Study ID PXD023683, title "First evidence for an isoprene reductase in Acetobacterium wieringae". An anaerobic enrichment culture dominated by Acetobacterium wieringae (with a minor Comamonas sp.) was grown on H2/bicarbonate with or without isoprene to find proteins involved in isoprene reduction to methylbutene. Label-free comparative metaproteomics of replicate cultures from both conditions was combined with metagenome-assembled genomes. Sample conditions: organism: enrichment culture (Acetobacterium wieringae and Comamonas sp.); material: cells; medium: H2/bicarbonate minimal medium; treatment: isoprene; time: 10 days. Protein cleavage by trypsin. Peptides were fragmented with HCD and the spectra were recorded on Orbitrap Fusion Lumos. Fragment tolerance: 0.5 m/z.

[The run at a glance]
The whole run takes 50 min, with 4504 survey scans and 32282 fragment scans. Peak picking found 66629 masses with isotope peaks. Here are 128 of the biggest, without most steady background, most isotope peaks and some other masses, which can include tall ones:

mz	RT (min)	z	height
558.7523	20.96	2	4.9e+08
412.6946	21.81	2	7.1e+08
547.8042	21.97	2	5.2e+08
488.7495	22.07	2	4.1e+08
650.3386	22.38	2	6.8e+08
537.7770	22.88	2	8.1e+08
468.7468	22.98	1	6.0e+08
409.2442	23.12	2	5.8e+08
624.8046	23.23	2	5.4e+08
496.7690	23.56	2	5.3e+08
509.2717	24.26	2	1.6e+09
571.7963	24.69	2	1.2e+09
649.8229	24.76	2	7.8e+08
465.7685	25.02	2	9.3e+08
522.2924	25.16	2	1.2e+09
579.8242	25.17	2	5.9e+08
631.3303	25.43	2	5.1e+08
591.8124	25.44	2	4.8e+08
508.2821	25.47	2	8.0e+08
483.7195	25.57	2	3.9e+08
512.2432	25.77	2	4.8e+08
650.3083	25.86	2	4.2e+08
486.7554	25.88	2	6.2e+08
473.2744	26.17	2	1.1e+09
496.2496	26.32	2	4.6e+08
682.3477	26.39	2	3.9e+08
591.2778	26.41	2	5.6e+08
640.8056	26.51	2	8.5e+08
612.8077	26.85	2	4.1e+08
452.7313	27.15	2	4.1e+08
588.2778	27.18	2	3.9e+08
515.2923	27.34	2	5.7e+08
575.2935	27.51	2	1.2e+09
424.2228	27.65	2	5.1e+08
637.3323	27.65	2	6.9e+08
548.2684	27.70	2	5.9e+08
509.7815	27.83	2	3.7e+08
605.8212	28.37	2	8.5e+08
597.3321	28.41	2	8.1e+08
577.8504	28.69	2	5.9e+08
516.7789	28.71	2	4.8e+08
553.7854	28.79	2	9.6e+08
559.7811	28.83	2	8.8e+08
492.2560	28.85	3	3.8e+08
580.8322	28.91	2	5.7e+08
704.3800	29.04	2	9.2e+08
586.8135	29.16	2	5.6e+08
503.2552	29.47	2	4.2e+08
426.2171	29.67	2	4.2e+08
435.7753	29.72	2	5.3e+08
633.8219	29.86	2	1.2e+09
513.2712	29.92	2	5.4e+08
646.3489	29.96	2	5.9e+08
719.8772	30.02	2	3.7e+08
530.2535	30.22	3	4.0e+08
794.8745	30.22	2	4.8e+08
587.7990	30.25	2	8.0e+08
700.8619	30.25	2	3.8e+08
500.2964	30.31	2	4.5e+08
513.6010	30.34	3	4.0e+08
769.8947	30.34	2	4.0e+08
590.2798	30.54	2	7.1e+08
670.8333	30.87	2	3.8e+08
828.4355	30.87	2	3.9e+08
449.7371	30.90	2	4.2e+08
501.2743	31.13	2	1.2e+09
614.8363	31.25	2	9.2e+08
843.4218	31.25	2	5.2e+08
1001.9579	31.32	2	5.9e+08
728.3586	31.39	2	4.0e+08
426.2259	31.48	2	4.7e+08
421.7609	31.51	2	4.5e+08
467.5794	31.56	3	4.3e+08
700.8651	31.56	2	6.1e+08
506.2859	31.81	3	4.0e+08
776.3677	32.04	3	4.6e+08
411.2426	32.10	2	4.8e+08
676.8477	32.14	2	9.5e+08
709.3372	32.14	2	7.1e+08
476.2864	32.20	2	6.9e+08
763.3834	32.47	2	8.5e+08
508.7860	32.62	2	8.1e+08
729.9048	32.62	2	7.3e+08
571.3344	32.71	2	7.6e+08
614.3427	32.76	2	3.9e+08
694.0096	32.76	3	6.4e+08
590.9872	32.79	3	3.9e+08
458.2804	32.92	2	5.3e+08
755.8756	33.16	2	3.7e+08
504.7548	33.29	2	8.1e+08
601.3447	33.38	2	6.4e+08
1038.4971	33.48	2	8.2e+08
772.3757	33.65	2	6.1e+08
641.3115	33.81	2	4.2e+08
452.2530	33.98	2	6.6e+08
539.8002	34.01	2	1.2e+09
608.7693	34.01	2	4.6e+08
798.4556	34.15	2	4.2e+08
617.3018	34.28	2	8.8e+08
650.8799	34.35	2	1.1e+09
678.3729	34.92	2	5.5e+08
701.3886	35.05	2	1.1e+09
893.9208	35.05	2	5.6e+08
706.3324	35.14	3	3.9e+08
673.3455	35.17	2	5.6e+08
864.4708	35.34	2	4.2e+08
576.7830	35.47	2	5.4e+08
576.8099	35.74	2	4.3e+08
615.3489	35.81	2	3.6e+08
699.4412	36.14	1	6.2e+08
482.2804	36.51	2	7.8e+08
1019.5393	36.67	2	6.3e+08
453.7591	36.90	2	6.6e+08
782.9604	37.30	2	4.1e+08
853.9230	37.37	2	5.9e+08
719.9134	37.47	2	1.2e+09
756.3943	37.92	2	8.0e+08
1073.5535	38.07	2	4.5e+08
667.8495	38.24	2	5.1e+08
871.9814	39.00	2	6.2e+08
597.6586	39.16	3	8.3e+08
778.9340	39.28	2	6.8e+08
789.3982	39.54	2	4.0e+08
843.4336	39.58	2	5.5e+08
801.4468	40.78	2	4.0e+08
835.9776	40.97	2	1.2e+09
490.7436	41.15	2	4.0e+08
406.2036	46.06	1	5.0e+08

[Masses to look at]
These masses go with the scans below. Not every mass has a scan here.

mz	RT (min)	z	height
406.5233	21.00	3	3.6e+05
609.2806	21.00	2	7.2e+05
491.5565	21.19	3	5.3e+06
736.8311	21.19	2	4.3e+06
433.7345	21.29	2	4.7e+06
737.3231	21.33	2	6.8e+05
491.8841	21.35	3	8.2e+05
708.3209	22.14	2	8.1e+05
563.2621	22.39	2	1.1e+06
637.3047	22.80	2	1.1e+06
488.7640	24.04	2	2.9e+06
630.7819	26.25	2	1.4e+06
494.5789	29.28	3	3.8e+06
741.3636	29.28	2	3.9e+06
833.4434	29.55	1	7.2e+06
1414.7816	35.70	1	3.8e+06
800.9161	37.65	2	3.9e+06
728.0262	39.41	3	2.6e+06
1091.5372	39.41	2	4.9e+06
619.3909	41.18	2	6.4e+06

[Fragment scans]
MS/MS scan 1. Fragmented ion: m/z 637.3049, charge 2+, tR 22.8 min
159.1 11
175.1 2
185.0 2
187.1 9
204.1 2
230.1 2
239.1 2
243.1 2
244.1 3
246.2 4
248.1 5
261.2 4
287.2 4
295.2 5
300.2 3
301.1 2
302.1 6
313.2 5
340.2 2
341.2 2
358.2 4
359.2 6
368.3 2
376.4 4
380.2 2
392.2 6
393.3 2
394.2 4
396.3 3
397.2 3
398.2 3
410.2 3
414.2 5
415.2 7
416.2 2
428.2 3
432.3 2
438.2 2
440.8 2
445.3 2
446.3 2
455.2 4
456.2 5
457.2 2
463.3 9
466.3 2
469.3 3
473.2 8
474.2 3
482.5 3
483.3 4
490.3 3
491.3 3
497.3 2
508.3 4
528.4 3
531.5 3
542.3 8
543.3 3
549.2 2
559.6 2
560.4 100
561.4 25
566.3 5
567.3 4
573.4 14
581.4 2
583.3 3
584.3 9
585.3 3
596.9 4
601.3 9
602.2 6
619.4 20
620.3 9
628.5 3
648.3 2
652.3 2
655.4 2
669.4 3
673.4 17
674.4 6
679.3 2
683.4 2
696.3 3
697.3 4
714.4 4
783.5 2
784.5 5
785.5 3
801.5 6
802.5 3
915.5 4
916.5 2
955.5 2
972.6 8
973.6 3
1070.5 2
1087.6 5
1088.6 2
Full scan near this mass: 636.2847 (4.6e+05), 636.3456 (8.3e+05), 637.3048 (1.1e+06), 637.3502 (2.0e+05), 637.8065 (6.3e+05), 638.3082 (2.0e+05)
Peptide candidates:
1) DADGNQIPSQTK (99%)
Peak identities: 248.1 y2 +TK; 376.4 y3 +Q; 463.3 y4 +S; 560.4 y5 +P; 673.4 y6 +I; 801.5 y7 +Q; 915.5 y8 +N; 972.6 y9 +G; 1087.6 y10 +D; 187.1 b2 +DA; 302.1 b3 +D; 359.2 b4 +G; 473.2 b5 +N; 601.3 b6 +Q; 714.4 b7 +I; 358.2 y3-H2O; 542.3 y5-H2O; 655.4 y6-H2O; 784.5 y7-NH3; 1070.5 y10-NH3; 455.2 b5-H2O; 456.2 b5-NH3; 583.3 b6-H2O; 584.3 b6-NH3; 696.3 b7-H2O; 159.1 a2; 573.4 a6; 457.2 b5-NH3 13C; 474.2 b5 13C; 561.4 y5 13C; 585.3 b6-NH3 13C; 674.4 y6 13C; 785.5 y7-NH3 13C; 802.5 y7 13C; 916.5 y8 13C; 973.6 y9 13C; 1088.6 y10 13C

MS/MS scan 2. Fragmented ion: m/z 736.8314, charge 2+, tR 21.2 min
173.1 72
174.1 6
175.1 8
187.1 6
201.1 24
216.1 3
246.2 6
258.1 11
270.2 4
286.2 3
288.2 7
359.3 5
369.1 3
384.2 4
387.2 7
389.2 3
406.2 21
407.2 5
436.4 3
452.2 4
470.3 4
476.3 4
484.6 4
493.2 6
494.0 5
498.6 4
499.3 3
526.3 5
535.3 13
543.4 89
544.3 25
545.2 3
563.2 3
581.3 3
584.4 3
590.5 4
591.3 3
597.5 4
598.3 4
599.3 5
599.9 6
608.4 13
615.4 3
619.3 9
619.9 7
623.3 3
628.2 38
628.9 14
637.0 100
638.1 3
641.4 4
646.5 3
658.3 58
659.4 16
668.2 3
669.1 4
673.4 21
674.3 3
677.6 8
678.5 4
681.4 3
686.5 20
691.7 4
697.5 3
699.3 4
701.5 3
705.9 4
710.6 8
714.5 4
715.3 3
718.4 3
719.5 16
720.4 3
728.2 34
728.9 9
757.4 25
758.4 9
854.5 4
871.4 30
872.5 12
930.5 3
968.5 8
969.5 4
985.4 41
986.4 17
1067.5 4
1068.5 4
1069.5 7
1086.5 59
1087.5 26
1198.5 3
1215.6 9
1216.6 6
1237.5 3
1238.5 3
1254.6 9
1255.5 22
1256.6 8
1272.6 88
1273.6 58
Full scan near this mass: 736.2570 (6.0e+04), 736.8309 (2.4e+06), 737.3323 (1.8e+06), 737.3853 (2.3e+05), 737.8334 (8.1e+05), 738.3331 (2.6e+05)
Peptide candidates:
1) TVGETNNVDHC[Carbamidomethyl]AR (99%)
Peak identities: 175.1 y1 +R; 246.2 y2 +A; 406.2 y3 +C[Carbamidomethyl]; 543.4 y4 +H; 658.3 y5 +D; 757.4 y6 +V; 871.4 y7 +N; 985.4 y8 +N; 493.2 y8++; 1086.5 y9 +T; 1215.6 y10 +E; 608.4 y10++; 1272.6 y11 +G; 637.0 y11++; 686.5 y12++ +V; 201.1 b2 +TV; 258.1 b3 +G; 387.2 b4 +E; 930.5 b9; 1067.5 b10 +H; 389.2 y3-NH3; 526.3 y4-NH3; 854.5 y7-NH3; 968.5 y8-NH3; 1068.5 y9-H2O; 1069.5 y9-NH3; 1198.5 y10-NH3; 1254.6 y11-H2O; 1255.5 y11-NH3; 369.1 b4-H2O; 470.3 b5-H2O; 584.4 b6-H2O; 699.3 b7-NH3; 173.1 a2; 359.3 a4; 728.2 parent-H2O++; 407.2 y3 13C; 544.3 y4 13C; 659.4 y5 13C; 758.4 y6 13C; 872.5 y7 13C; 969.5 y8-NH3 13C; 986.4 y8 13C; 1087.5 y9 13C; 1216.6 y10 13C; 1256.6 y11-NH3 13C; 1273.6 y11 13C

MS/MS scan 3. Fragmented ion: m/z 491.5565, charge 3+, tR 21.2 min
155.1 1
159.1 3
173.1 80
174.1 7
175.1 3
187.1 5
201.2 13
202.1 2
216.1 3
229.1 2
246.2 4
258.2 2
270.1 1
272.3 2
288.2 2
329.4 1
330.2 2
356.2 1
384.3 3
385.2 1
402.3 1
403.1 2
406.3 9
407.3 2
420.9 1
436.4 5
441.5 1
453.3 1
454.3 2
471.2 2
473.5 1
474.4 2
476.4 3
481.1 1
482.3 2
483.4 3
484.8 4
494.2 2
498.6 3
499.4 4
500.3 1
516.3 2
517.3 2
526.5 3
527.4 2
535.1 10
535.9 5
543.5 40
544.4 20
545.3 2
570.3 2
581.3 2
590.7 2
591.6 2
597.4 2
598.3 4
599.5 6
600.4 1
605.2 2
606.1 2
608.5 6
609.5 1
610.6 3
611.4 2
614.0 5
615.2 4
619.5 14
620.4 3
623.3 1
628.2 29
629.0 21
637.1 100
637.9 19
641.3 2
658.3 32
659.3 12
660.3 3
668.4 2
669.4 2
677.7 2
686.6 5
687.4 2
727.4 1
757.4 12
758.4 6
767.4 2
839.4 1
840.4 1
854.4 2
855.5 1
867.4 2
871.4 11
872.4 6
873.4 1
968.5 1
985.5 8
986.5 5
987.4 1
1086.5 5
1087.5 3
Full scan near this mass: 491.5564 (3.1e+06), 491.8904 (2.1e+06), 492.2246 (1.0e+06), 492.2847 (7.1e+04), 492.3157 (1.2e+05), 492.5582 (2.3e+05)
The same neutral mass as scan 2, at another charge and at about the same time. Shared peaks include that scan's y5, y6, y7, y8, y9, y10++, y11++ and y12++.
Peptide candidates:
1) TVGETNNVDHC[Carbamidomethyl]AR (99%)
Peak identities: 246.2 y2 +AR; 406.3 y3 +C[Carbamidomethyl]; 658.3 y5 +DH; 757.4 y6 +V; 871.4 y7 +N; 436.4 y7++; 985.5 y8 +N; 1086.5 y9 +T; 543.5 y9++; 608.5 y10++ +E; 637.1 y11++ +G; 686.6 y12++ +V; 201.2 b2 +TV; 173.1 a2; 628.2 y11-H2O++ or y11-NH3++; 407.3 y3 13C; 659.3 y5 13C; 758.4 y6 13C; 872.4 y7 13C; 986.5 y8 13C; 1087.5 y9 13C

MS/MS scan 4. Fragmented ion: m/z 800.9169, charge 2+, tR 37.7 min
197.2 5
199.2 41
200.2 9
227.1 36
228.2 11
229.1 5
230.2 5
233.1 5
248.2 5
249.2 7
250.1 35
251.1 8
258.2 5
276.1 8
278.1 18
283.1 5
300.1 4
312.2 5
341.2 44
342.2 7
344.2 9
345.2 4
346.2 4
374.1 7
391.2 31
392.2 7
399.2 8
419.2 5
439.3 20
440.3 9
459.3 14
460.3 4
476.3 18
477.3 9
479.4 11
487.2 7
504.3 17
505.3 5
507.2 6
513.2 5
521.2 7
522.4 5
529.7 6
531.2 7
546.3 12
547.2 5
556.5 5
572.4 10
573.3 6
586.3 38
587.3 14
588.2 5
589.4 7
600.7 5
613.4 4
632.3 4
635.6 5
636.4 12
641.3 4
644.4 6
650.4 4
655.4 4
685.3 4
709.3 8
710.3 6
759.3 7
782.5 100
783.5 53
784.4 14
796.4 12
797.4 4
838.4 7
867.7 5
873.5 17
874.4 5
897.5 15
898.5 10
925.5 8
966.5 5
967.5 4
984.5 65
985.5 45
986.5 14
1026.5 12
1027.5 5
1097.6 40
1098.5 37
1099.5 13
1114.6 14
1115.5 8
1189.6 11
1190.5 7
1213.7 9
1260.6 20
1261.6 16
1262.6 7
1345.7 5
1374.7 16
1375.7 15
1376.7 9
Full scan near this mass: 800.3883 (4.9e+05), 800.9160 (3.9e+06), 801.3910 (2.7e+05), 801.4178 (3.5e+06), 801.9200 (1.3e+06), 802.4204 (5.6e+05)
Peptide candidates:
1) LLNYISDPVFYEK (99%)
Peak identities: 276.1 y2 +EK; 439.3 y3 +Y; 586.3 y4 +F; 685.3 y5 +V; 782.5 y6 +P; 897.5 y7 +D; 984.5 y8 +S; 1097.6 y9 +I; 1260.6 y10 +Y; 1374.7 y11 +N; 227.1 b2 +LL; 341.2 b3 +N; 504.3 b4 +Y; 258.2 y2-H2O; 966.5 y8-H2O; 487.2 b4-NH3; 199.2 a2; 476.3 a4; 589.4 a5; 505.3 b4 13C; 587.3 y4 13C; 783.5 y6 13C; 985.5 y8 13C; 1261.6 y10 13C; 1375.7 y11 13C

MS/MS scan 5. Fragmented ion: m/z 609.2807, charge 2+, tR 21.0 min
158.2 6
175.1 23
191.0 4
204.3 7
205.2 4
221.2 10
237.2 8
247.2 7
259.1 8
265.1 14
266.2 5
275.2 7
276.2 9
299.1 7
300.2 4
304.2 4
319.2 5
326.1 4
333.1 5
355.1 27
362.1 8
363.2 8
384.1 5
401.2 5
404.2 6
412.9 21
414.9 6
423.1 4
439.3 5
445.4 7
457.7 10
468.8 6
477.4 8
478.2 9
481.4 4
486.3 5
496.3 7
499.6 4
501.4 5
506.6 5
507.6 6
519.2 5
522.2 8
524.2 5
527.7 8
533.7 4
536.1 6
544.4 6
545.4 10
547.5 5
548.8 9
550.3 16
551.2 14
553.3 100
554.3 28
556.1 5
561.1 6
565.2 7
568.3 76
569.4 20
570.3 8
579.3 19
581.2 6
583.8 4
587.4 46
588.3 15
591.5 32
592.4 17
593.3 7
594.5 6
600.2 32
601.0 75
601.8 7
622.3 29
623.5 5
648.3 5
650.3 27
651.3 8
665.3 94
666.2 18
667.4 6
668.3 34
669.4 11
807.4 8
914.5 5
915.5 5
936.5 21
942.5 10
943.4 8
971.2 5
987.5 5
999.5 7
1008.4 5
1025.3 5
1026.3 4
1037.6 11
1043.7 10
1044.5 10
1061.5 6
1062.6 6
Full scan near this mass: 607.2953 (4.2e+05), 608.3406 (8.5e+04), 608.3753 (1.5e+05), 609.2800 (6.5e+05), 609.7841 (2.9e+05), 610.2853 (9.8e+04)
Peptide candidates:
1) YTERN[Deamidated]GGYTR (99%)
Peak identities: 175.1 y1 +R; 276.2 y2 +T; 439.3 y3 +Y; 496.3 y4 +G; 553.3 y5 +G; 668.3 y6 +N[Deamidated]; 412.9 y7++ +R; 527.7 y9++ +TE; 265.1 b2 +YT; 550.3 b4 +ER; 665.3 b5 +N[Deamidated]; 942.5 b8 +GGY; 158.2 y1-NH3; 478.2 y4-H2O; 650.3 y6-H2O; 807.4 y7-NH3; 936.5 y8-NH3; 247.2 b2-H2O; 648.3 b5-NH3; 237.2 a2; 600.2 parent-H2O++; 554.3 y5 13C; 666.2 b5 13C; 669.4 y6 13C

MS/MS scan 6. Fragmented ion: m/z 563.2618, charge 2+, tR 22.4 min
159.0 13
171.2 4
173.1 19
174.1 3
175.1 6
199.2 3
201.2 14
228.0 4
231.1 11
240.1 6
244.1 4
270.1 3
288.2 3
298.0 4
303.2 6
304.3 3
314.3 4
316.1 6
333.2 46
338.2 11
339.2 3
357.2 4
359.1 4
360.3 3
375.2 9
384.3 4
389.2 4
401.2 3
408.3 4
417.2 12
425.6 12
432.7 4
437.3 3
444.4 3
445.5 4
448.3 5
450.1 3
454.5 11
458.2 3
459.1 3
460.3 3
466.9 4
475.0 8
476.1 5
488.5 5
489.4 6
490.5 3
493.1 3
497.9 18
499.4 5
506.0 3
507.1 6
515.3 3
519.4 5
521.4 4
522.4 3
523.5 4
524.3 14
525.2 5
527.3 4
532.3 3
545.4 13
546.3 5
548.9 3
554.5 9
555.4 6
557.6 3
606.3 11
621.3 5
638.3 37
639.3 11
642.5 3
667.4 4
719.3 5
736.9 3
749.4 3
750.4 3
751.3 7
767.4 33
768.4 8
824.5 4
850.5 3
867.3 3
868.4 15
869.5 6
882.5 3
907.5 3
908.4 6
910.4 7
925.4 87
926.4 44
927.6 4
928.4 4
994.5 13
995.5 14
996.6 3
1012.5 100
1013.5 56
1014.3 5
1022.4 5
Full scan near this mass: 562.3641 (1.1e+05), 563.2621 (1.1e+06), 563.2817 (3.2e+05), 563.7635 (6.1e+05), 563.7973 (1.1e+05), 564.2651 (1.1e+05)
Peptide candidates:
1) ISGTENGEYR (99%)
Peak identities: 175.1 y1 +R; 338.2 y2 +Y; 524.3 y4 +GE; 638.3 y5 +N; 767.4 y6 +E; 868.4 y7 +T; 925.4 y8 +G; 1012.5 y9 +S; 201.2 b2 +IS; 621.3 y5-NH3; 749.4 y6-H2O; 750.4 y6-NH3; 375.2 y6-H2O++; 850.5 y7-H2O; 907.5 y8-H2O; 908.4 y8-NH3; 994.5 y9-H2O; 995.5 y9-NH3; 497.9 y9-H2O++; 240.1 b3-H2O; 173.1 a2; 554.5 parent-H2O++; 525.2 y4 13C; 639.3 y5 13C; 768.4 y6 13C; 869.5 y7 13C; 926.4 y8 13C; 996.6 y9-NH3 13C; 1013.5 y9 13C

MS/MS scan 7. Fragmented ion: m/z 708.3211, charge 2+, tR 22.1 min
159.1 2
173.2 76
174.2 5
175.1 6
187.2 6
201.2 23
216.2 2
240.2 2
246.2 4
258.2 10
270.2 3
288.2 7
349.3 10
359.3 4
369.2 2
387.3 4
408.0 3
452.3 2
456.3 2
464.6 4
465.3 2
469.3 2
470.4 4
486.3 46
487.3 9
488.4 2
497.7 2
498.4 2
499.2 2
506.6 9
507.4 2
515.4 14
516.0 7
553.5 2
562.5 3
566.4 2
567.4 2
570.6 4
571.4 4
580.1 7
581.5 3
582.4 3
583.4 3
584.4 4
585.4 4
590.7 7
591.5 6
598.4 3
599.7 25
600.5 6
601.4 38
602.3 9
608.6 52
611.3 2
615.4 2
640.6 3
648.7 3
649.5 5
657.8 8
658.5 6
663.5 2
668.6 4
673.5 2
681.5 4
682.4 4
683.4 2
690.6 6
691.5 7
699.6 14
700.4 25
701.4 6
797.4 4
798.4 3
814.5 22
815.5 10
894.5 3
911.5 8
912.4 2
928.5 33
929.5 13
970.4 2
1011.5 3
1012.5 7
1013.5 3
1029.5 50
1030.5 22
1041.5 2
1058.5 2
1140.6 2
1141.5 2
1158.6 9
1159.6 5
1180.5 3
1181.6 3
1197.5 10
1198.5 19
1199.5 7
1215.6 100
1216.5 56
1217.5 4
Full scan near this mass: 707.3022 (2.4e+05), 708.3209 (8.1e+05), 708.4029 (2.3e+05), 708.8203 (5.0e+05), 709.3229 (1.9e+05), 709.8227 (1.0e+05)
Compared with scan 3, the neutral mass is about 57.02 Da lighter. Shared peaks include scan 3's b2 and y2. Moved by the same mass: that scan's y3 to 349.3, y5 to 601.4, y6 to 700.4, y7 to 814.5, y8 to 928.5.
Peptide candidates:
1) TVGETNNVDHCAR (99%)
Peak identities: 175.1 y1 +R; 246.2 y2 +A; 349.3 y3 +C; 486.3 y4 +H; 601.4 y5 +D; 700.4 y6 +V; 814.5 y7 +N; 928.5 y8 +N; 1029.5 y9 +T; 515.4 y9++; 1158.6 y10 +E; 1215.6 y11 +G; 608.6 y11++; 657.8 y12++ +V; 201.2 b2 +TV; 258.2 b3 +G; 387.3 b4 +E; 815.5 b8; 469.3 y4-NH3; 911.5 y8-NH3; 1011.5 y9-H2O; 1012.5 y9-NH3; 1140.6 y10-H2O; 1197.5 y11-H2O; 1198.5 y11-NH3; 240.2 b3-H2O; 369.2 b4-H2O; 470.4 b5-H2O; 585.4 b6-NH3; 173.2 a2; 359.3 a4; 699.6 parent-H2O++; 487.3 y4 13C; 701.4 y6 13C; 929.5 y8 13C; 1013.5 y9-NH3 13C; 1030.5 y9 13C; 1159.6 y10 13C; 1199.5 y11-NH3 13C; 1216.5 y11 13C

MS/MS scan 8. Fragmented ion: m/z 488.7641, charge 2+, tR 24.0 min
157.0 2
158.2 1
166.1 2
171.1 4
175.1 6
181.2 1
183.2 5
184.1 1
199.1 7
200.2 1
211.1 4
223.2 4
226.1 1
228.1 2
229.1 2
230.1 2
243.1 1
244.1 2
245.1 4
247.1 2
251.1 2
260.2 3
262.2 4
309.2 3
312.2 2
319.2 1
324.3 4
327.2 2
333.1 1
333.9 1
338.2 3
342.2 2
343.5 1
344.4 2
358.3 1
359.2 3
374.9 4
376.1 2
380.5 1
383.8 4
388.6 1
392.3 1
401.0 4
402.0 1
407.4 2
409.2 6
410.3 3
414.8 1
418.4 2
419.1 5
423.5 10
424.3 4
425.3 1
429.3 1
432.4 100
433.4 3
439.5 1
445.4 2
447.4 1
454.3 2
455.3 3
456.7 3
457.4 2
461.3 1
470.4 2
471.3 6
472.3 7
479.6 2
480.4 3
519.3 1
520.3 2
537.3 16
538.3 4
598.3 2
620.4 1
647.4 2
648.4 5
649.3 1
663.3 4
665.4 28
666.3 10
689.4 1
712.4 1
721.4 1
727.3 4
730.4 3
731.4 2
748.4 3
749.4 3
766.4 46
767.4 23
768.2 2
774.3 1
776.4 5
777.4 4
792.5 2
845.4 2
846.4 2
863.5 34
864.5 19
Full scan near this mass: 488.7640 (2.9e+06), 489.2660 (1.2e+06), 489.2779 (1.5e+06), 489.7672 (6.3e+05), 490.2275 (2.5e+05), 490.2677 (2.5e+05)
Peptide candidates:
1) IPTQQAYR (95%)
Peak identities: 175.1 y1 +R; 338.2 y2 +Y; 409.2 y3 +A; 537.3 y4 +Q; 665.4 y5 +Q; 766.4 y6 +T; 383.8 y6++; 863.5 y7 +P; 432.4 y7++; 211.1 b2 +IP; 647.4 y5-H2O; 648.4 y5-NH3; 748.4 y6-H2O; 749.4 y6-NH3; 423.5 y7-H2O++; 183.2 a2; 538.3 y4 13C; 649.3 y5-NH3 13C; 666.3 y5 13C; 767.4 y6 13C; 864.5 y7 13C

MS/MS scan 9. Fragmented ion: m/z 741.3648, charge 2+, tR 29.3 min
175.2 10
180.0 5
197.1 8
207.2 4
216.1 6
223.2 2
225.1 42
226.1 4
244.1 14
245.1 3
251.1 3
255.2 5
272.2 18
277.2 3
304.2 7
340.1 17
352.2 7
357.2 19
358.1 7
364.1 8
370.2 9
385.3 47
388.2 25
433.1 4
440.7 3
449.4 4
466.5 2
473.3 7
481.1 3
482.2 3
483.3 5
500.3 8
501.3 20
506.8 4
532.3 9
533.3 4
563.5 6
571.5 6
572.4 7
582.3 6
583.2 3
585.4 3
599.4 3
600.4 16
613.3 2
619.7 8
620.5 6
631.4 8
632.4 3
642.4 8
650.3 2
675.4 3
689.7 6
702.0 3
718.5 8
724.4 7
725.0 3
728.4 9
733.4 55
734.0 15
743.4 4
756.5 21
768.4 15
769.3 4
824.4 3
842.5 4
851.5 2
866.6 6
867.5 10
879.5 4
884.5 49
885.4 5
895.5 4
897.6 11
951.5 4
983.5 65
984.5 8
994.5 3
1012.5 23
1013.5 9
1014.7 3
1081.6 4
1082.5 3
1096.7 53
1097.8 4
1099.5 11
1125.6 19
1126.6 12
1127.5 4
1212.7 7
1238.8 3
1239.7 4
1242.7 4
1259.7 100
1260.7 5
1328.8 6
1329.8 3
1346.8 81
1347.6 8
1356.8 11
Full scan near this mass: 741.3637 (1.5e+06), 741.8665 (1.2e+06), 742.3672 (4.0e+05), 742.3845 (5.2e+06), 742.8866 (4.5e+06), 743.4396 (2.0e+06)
Peptide candidates:
1) NELLDEHVVEER (90%)
Peak identities: 175.2 y1 +R; 304.2 y2 +E; 433.1 y3 +E; 532.3 y4 +V; 631.4 y5 +V; 768.4 y6 +H; 897.6 y7 +E; 1012.5 y8 +D; 1125.6 y9 +L; 619.7 y10++ +L; 244.1 b2 +NE; 357.2 b3 +L; 585.4 b5 +LD; 851.5 b7 +EH; 613.3 y5-H2O; 879.5 y7-H2O; 994.5 y8-H2O; 340.1 b3-NH3; 216.1 a2; 533.3 y4 13C; 632.4 y5 13C; 769.3 y6 13C; 1013.5 y8 13C; 1126.6 y9 13C

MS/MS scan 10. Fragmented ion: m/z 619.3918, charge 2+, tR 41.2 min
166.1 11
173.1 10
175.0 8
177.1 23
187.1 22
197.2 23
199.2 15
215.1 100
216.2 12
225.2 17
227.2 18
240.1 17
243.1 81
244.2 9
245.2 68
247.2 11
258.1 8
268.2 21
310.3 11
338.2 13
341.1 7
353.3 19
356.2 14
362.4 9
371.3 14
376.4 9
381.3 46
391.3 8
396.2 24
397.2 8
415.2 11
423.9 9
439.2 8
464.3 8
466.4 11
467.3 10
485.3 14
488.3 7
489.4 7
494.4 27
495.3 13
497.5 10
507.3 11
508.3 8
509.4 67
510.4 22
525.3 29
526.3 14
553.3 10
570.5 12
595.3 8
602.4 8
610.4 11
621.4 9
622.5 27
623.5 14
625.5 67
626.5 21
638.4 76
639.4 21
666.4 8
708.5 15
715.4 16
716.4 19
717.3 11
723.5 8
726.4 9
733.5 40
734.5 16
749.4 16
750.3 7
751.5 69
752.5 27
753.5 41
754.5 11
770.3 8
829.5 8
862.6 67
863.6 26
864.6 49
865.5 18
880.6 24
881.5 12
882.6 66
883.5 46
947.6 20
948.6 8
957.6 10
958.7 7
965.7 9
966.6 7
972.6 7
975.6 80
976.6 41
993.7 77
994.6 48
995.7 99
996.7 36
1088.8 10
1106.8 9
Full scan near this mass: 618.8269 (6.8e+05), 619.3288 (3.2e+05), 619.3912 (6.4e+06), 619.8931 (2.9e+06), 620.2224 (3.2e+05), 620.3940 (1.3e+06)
Peptide candidates:
1) ELIEKPGLLLL (99%)
Peak identities: 245.2 y2 +LL; 625.5 y6; 753.5 y7 +K; 882.6 y8 +E; 995.7 y9 +I; 243.1 b2 +EL; 356.2 b3 +I; 485.3 b4 +E; 880.6 b8; 993.7 b9 +L; 1106.8 b10 +L; 227.2 y2-H2O; 225.2 b2-H2O; 338.2 b3-H2O; 595.3 b5-H2O; 749.4 b7-H2O; 975.6 b9-H2O; 1088.8 b10-H2O; 215.1 a2; 610.4 parent-H2O++; 626.5 y6 13C; 754.5 y7 13C; 881.5 b8 13C; 883.5 y8 13C; 976.6 b9-H2O 13C; 994.6 b9 13C; 996.7 y9 13C

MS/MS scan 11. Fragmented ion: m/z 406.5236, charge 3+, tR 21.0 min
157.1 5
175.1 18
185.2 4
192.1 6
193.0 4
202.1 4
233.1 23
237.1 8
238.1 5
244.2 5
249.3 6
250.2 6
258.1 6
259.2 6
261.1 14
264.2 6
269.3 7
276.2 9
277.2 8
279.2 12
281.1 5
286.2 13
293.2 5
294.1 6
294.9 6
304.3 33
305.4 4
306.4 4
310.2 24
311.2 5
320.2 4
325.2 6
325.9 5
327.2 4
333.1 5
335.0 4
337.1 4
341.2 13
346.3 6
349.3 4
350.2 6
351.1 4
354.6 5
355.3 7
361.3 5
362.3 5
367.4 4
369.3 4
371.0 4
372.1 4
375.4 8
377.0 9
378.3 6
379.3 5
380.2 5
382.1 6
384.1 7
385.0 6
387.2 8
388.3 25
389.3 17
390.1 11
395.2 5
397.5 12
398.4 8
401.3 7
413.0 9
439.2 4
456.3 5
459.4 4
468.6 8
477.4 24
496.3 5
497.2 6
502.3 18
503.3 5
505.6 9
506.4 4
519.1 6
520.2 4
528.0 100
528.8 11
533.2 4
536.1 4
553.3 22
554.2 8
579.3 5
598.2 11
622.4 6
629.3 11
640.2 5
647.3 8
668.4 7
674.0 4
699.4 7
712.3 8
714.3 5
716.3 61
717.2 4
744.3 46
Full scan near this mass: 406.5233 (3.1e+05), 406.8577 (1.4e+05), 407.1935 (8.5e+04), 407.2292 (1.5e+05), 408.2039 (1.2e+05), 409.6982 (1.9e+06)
Same neutral mass as scan 5, in a different charge state and at about the same time. Shared peaks include that scan's y1, y2, y3, y4, y5, y7++ and y9++.
Peptide candidates:
1) YTERN[Deamidated]GGYTR (98%)
Peak identities: 175.1 y1 +R; 276.2 y2 +T; 439.2 y3 +Y; 496.3 y4 +G; 553.3 y5 +G; 413.0 y7++ +RN[Deamidated]; 477.4 y8++ +E; 528.0 y9++ +T; 554.2 y5 13C

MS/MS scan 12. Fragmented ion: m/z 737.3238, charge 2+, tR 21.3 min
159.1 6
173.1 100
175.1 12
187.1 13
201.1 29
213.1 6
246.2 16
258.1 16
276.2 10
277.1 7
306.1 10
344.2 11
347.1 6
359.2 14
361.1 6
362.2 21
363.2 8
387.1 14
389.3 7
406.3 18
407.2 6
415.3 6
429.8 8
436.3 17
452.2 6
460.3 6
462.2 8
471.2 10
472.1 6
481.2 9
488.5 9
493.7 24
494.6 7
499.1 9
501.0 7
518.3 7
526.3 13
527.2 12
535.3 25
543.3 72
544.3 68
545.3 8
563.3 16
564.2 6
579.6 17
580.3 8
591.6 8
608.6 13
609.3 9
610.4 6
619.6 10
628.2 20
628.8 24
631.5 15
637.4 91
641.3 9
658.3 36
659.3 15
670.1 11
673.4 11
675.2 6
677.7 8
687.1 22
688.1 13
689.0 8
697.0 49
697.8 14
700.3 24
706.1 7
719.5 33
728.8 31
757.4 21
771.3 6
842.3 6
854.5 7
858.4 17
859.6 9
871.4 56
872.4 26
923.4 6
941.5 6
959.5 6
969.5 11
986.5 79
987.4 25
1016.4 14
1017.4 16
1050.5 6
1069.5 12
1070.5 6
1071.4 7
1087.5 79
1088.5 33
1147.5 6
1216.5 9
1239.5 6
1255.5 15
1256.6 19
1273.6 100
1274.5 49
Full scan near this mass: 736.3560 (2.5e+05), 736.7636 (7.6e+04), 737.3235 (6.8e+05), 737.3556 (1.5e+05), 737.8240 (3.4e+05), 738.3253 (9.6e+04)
Against scan 2, this peptide measures about 0.98 Da heavier. Shared peaks include that scan's y2, y3, y4, y5, y6, y7, y8++ and y11++.
Peptide candidates:
1) TVGETN[Deamidated]NVDHC[Carbamidomethyl]AR (90%)
2) TVGETNN[Deamidated]VDHC[Carbamidomethyl]AR (10%)
Peak identities (first sequence): 175.1 y1 +R; 246.2 y2 +A; 406.3 y3 +C[Carbamidomethyl]; 543.3 y4 +H; 658.3 y5 +D; 757.4 y6 +V; 871.4 y7 +N; 436.3 y7++; 986.5 y8 +N[Deamidated]; 493.7 y8++; 1087.5 y9 +T; 1216.5 y10 +E; 1273.6 y11 +G; 637.4 y11++; 687.1 y12++ +V; 201.1 b2 +TV; 258.1 b3 +G; 387.1 b4 +E; 700.3 b7-NH3; 1050.5 b10-H2O; 173.1 a2; 359.2 a4; 460.3 a5; 728.8 parent-H2O++; 407.2 y3 13C; 659.3 y5 13C; 872.4 y7 13C; 987.4 y8 13C; 1088.5 y9 13C; 1274.5 y11 13C

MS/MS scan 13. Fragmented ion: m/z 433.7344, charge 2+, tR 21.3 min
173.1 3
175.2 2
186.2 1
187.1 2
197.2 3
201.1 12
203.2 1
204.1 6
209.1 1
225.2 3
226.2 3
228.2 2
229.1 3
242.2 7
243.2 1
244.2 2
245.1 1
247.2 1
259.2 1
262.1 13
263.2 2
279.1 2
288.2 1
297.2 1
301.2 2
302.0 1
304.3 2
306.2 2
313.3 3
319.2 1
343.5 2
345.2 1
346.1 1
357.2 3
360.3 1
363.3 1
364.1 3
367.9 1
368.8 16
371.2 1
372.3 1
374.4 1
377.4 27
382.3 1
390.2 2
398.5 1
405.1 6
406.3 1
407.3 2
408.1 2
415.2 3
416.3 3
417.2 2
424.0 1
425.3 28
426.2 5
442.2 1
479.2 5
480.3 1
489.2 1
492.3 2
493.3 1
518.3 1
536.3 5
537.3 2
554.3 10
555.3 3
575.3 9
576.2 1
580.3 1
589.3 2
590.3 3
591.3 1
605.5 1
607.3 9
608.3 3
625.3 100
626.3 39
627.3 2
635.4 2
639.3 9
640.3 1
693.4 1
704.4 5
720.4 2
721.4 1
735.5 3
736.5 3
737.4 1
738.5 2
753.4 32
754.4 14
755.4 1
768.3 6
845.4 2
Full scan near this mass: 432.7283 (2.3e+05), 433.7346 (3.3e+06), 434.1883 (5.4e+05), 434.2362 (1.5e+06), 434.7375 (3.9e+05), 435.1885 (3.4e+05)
Peptide candidates:
1) LKAEYDK (99%)
Peak identities: 262.1 y2 +DK; 554.3 y4 +EY; 625.3 y5 +A; 753.4 y6 +K; 377.4 y6++; 242.2 b2 +LK; 313.3 b3 +A; 720.4 b6 +EYD; 244.2 y2-H2O; 408.1 y3-NH3; 536.3 y4-H2O; 607.3 y5-H2O; 735.5 y6-H2O; 225.2 b2-NH3; 555.3 y4 13C; 626.3 y5 13C; 721.4 b6 13C; 754.4 y6 13C

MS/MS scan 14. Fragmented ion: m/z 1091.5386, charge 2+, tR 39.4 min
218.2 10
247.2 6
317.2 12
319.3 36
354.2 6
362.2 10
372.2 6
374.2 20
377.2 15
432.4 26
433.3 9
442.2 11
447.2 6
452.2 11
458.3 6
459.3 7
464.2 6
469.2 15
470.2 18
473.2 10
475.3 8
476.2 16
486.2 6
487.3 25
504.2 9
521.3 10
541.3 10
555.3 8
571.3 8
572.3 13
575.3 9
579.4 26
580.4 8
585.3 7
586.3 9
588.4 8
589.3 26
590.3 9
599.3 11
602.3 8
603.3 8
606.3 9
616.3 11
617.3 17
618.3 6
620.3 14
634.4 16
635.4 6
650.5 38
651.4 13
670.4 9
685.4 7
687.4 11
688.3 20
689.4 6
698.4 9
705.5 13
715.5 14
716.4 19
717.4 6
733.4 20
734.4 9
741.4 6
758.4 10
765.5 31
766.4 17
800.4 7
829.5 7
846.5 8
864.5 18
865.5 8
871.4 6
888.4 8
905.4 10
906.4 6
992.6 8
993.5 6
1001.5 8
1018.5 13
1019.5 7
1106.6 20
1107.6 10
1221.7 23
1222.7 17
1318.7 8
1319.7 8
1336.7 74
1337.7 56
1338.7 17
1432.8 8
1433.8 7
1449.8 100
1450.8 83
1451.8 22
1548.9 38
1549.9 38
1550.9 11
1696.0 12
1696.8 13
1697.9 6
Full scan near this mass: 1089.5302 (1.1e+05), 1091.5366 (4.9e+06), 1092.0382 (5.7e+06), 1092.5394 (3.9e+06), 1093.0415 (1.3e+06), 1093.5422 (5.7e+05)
Peptide candidates:
1) LGSNDFVIDDNQVDAFITAK (99%)
Peak identities: 218.2 y2 +AK; 319.3 y3 +T; 432.4 y4 +I; 579.4 y5 +F; 650.5 y6 +A; 765.5 y7 +D; 864.5 y8 +V; 992.6 y9 +Q; 1106.6 y10 +N; 1221.7 y11 +D; 1336.7 y12 +D; 1449.8 y13 +I; 1548.9 y14 +V; 1696.0 y15 +F; 372.2 b4; 487.3 b5 +D; 634.4 b6 +F; 733.4 b7 +V; 1319.7 y12-NH3; 1432.8 y13-NH3; 354.2 b4-H2O; 469.2 b5-H2O; 470.2 b5-NH3; 616.3 b6-H2O; 617.3 b6-NH3; 715.5 b7-H2O; 716.4 b7-NH3; 829.5 b8-NH3; 459.3 a5; 606.3 a6; 705.5 a7; 433.3 y4 13C; 580.4 y5 13C; 618.3 b6-NH3 13C; 635.4 b6 13C; 651.4 y6 13C; 717.4 b7-NH3 13C; 734.4 b7 13C; 766.4 y7 13C; 865.5 y8 13C; 993.5 y9 13C; 1107.6 y10 13C; 1222.7 y11 13C; 1337.7 y12 13C; 1433.8 y13-NH3 13C; 1450.8 y13 13C; 1549.9 y14 13C; 1696.8 y15 13C

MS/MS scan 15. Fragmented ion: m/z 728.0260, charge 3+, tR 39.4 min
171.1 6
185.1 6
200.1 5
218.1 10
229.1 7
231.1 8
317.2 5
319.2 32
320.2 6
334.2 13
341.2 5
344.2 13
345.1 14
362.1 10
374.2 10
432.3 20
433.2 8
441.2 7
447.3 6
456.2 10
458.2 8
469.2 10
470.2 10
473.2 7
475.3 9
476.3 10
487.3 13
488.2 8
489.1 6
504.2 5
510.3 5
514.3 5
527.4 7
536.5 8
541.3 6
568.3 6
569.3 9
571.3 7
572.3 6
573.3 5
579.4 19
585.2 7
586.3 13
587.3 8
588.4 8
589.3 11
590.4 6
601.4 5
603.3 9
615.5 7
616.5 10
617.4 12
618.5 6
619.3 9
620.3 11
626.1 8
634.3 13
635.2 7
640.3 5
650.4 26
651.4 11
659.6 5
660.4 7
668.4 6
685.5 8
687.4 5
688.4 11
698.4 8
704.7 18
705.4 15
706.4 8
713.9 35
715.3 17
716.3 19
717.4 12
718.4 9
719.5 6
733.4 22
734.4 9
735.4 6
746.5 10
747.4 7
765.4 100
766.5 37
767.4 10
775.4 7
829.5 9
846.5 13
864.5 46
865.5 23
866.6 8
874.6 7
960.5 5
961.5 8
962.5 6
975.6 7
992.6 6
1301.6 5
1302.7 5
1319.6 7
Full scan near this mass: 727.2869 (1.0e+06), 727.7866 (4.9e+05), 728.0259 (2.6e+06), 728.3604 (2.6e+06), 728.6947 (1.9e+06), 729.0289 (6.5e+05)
Same neutral mass as scan 14, at another charge and at about the same time. The peaks in common include that scan's y2, y3, y4, y5, y6, y7, y8 and y9.
Peptide candidates:
1) LGSNDFVIDDNQVDAFITAK (99%)
Peak identities: 218.1 y2 +AK; 319.2 y3 +T; 432.3 y4 +I; 579.4 y5 +F; 650.4 y6 +A; 765.4 y7 +D; 864.5 y8 +V; 992.6 y9 +Q; 171.1 b2 +LG; 487.3 b5 +SND; 634.3 b6 +F; 733.4 b7 +V; 846.5 b8 +I; 961.5 b9 +D; 975.6 y9-NH3; 1319.6 y12-NH3; 469.2 b5-H2O; 715.3 b7-H2O; 829.5 b8-NH3; 1301.6 b12-NH3; 705.4 a7; 716.3 b7-NH3 or y13-H2O++; 635.2 b6 13C; 651.4 y6 13C; 734.4 b7 13C; 766.5 y7 13C; 865.5 y8 13C; 962.5 b9 13C; 1302.7 b12-NH3 13C

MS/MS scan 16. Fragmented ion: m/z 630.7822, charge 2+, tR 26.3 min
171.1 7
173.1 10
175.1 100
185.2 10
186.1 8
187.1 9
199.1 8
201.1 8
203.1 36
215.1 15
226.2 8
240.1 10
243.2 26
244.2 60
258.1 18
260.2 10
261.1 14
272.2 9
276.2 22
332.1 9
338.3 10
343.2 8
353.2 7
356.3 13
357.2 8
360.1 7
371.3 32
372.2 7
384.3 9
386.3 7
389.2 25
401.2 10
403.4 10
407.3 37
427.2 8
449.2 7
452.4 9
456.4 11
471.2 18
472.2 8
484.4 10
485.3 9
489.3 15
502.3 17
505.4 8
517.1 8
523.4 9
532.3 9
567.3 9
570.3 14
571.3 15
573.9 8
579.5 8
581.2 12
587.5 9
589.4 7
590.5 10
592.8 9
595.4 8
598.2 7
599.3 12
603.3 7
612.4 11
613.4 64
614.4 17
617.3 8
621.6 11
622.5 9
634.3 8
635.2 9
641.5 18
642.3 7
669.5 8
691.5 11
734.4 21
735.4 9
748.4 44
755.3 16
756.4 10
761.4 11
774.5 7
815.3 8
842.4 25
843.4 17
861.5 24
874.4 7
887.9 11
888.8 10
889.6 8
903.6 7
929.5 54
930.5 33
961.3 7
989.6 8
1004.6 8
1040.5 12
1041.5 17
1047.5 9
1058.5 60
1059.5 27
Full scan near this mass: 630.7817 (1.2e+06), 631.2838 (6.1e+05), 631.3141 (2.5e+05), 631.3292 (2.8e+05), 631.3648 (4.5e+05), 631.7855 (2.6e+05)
Peptide candidates:
1) AMESSNAYYPK (99%)
Peak identities: 244.2 y2 +PK; 407.3 y3 +Y; 570.3 y4 +Y; 641.5 y5 +A; 755.3 y6 +N; 842.4 y7 +S; 929.5 y8 +S; 1058.5 y9 +E; 595.4 y10++ +M; 203.1 b2 +AM; 332.1 b3 +E; 226.2 y2-H2O; 389.2 y3-H2O; 1040.5 y9-H2O; 185.2 b2-H2O; 401.2 b4-H2O; 603.3 b6-NH3; 175.1 a2; 642.3 y5 13C; 756.4 y6 13C; 843.4 y7 13C; 930.5 y8 13C; 1059.5 y9 13C

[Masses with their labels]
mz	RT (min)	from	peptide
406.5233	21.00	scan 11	YTERN[Deamidated]GGYTR
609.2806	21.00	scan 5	YTERN[Deamidated]GGYTR
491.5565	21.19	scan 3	TVGETNNVDHC[Carbamidomethyl]AR
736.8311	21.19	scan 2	TVGETNNVDHC[Carbamidomethyl]AR
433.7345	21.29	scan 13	LKAEYDK
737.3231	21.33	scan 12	TVGETN[Deamidated]NVDHC[Carbamidomethyl]AR (site uncertain)
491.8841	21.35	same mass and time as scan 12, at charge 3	TVGETN[Deamidated]NVDHC[Carbamidomethyl]AR (site uncertain)
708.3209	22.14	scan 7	TVGETNNVDHCAR
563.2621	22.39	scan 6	ISGTENGEYR
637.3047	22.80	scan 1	DADGNQIPSQTK
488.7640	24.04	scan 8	IPTQQAYR
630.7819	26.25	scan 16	AMESSNAYYPK
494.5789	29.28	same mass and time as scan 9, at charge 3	NELLDEHVVEER
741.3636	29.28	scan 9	NELLDEHVVEER
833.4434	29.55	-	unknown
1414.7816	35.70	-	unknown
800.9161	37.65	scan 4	LLNYISDPVFYEK
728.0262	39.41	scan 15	LGSNDFVIDDNQVDAFITAK
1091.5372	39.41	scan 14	LGSNDFVIDDNQVDAFITAK
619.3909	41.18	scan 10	ELIEKPGLLLL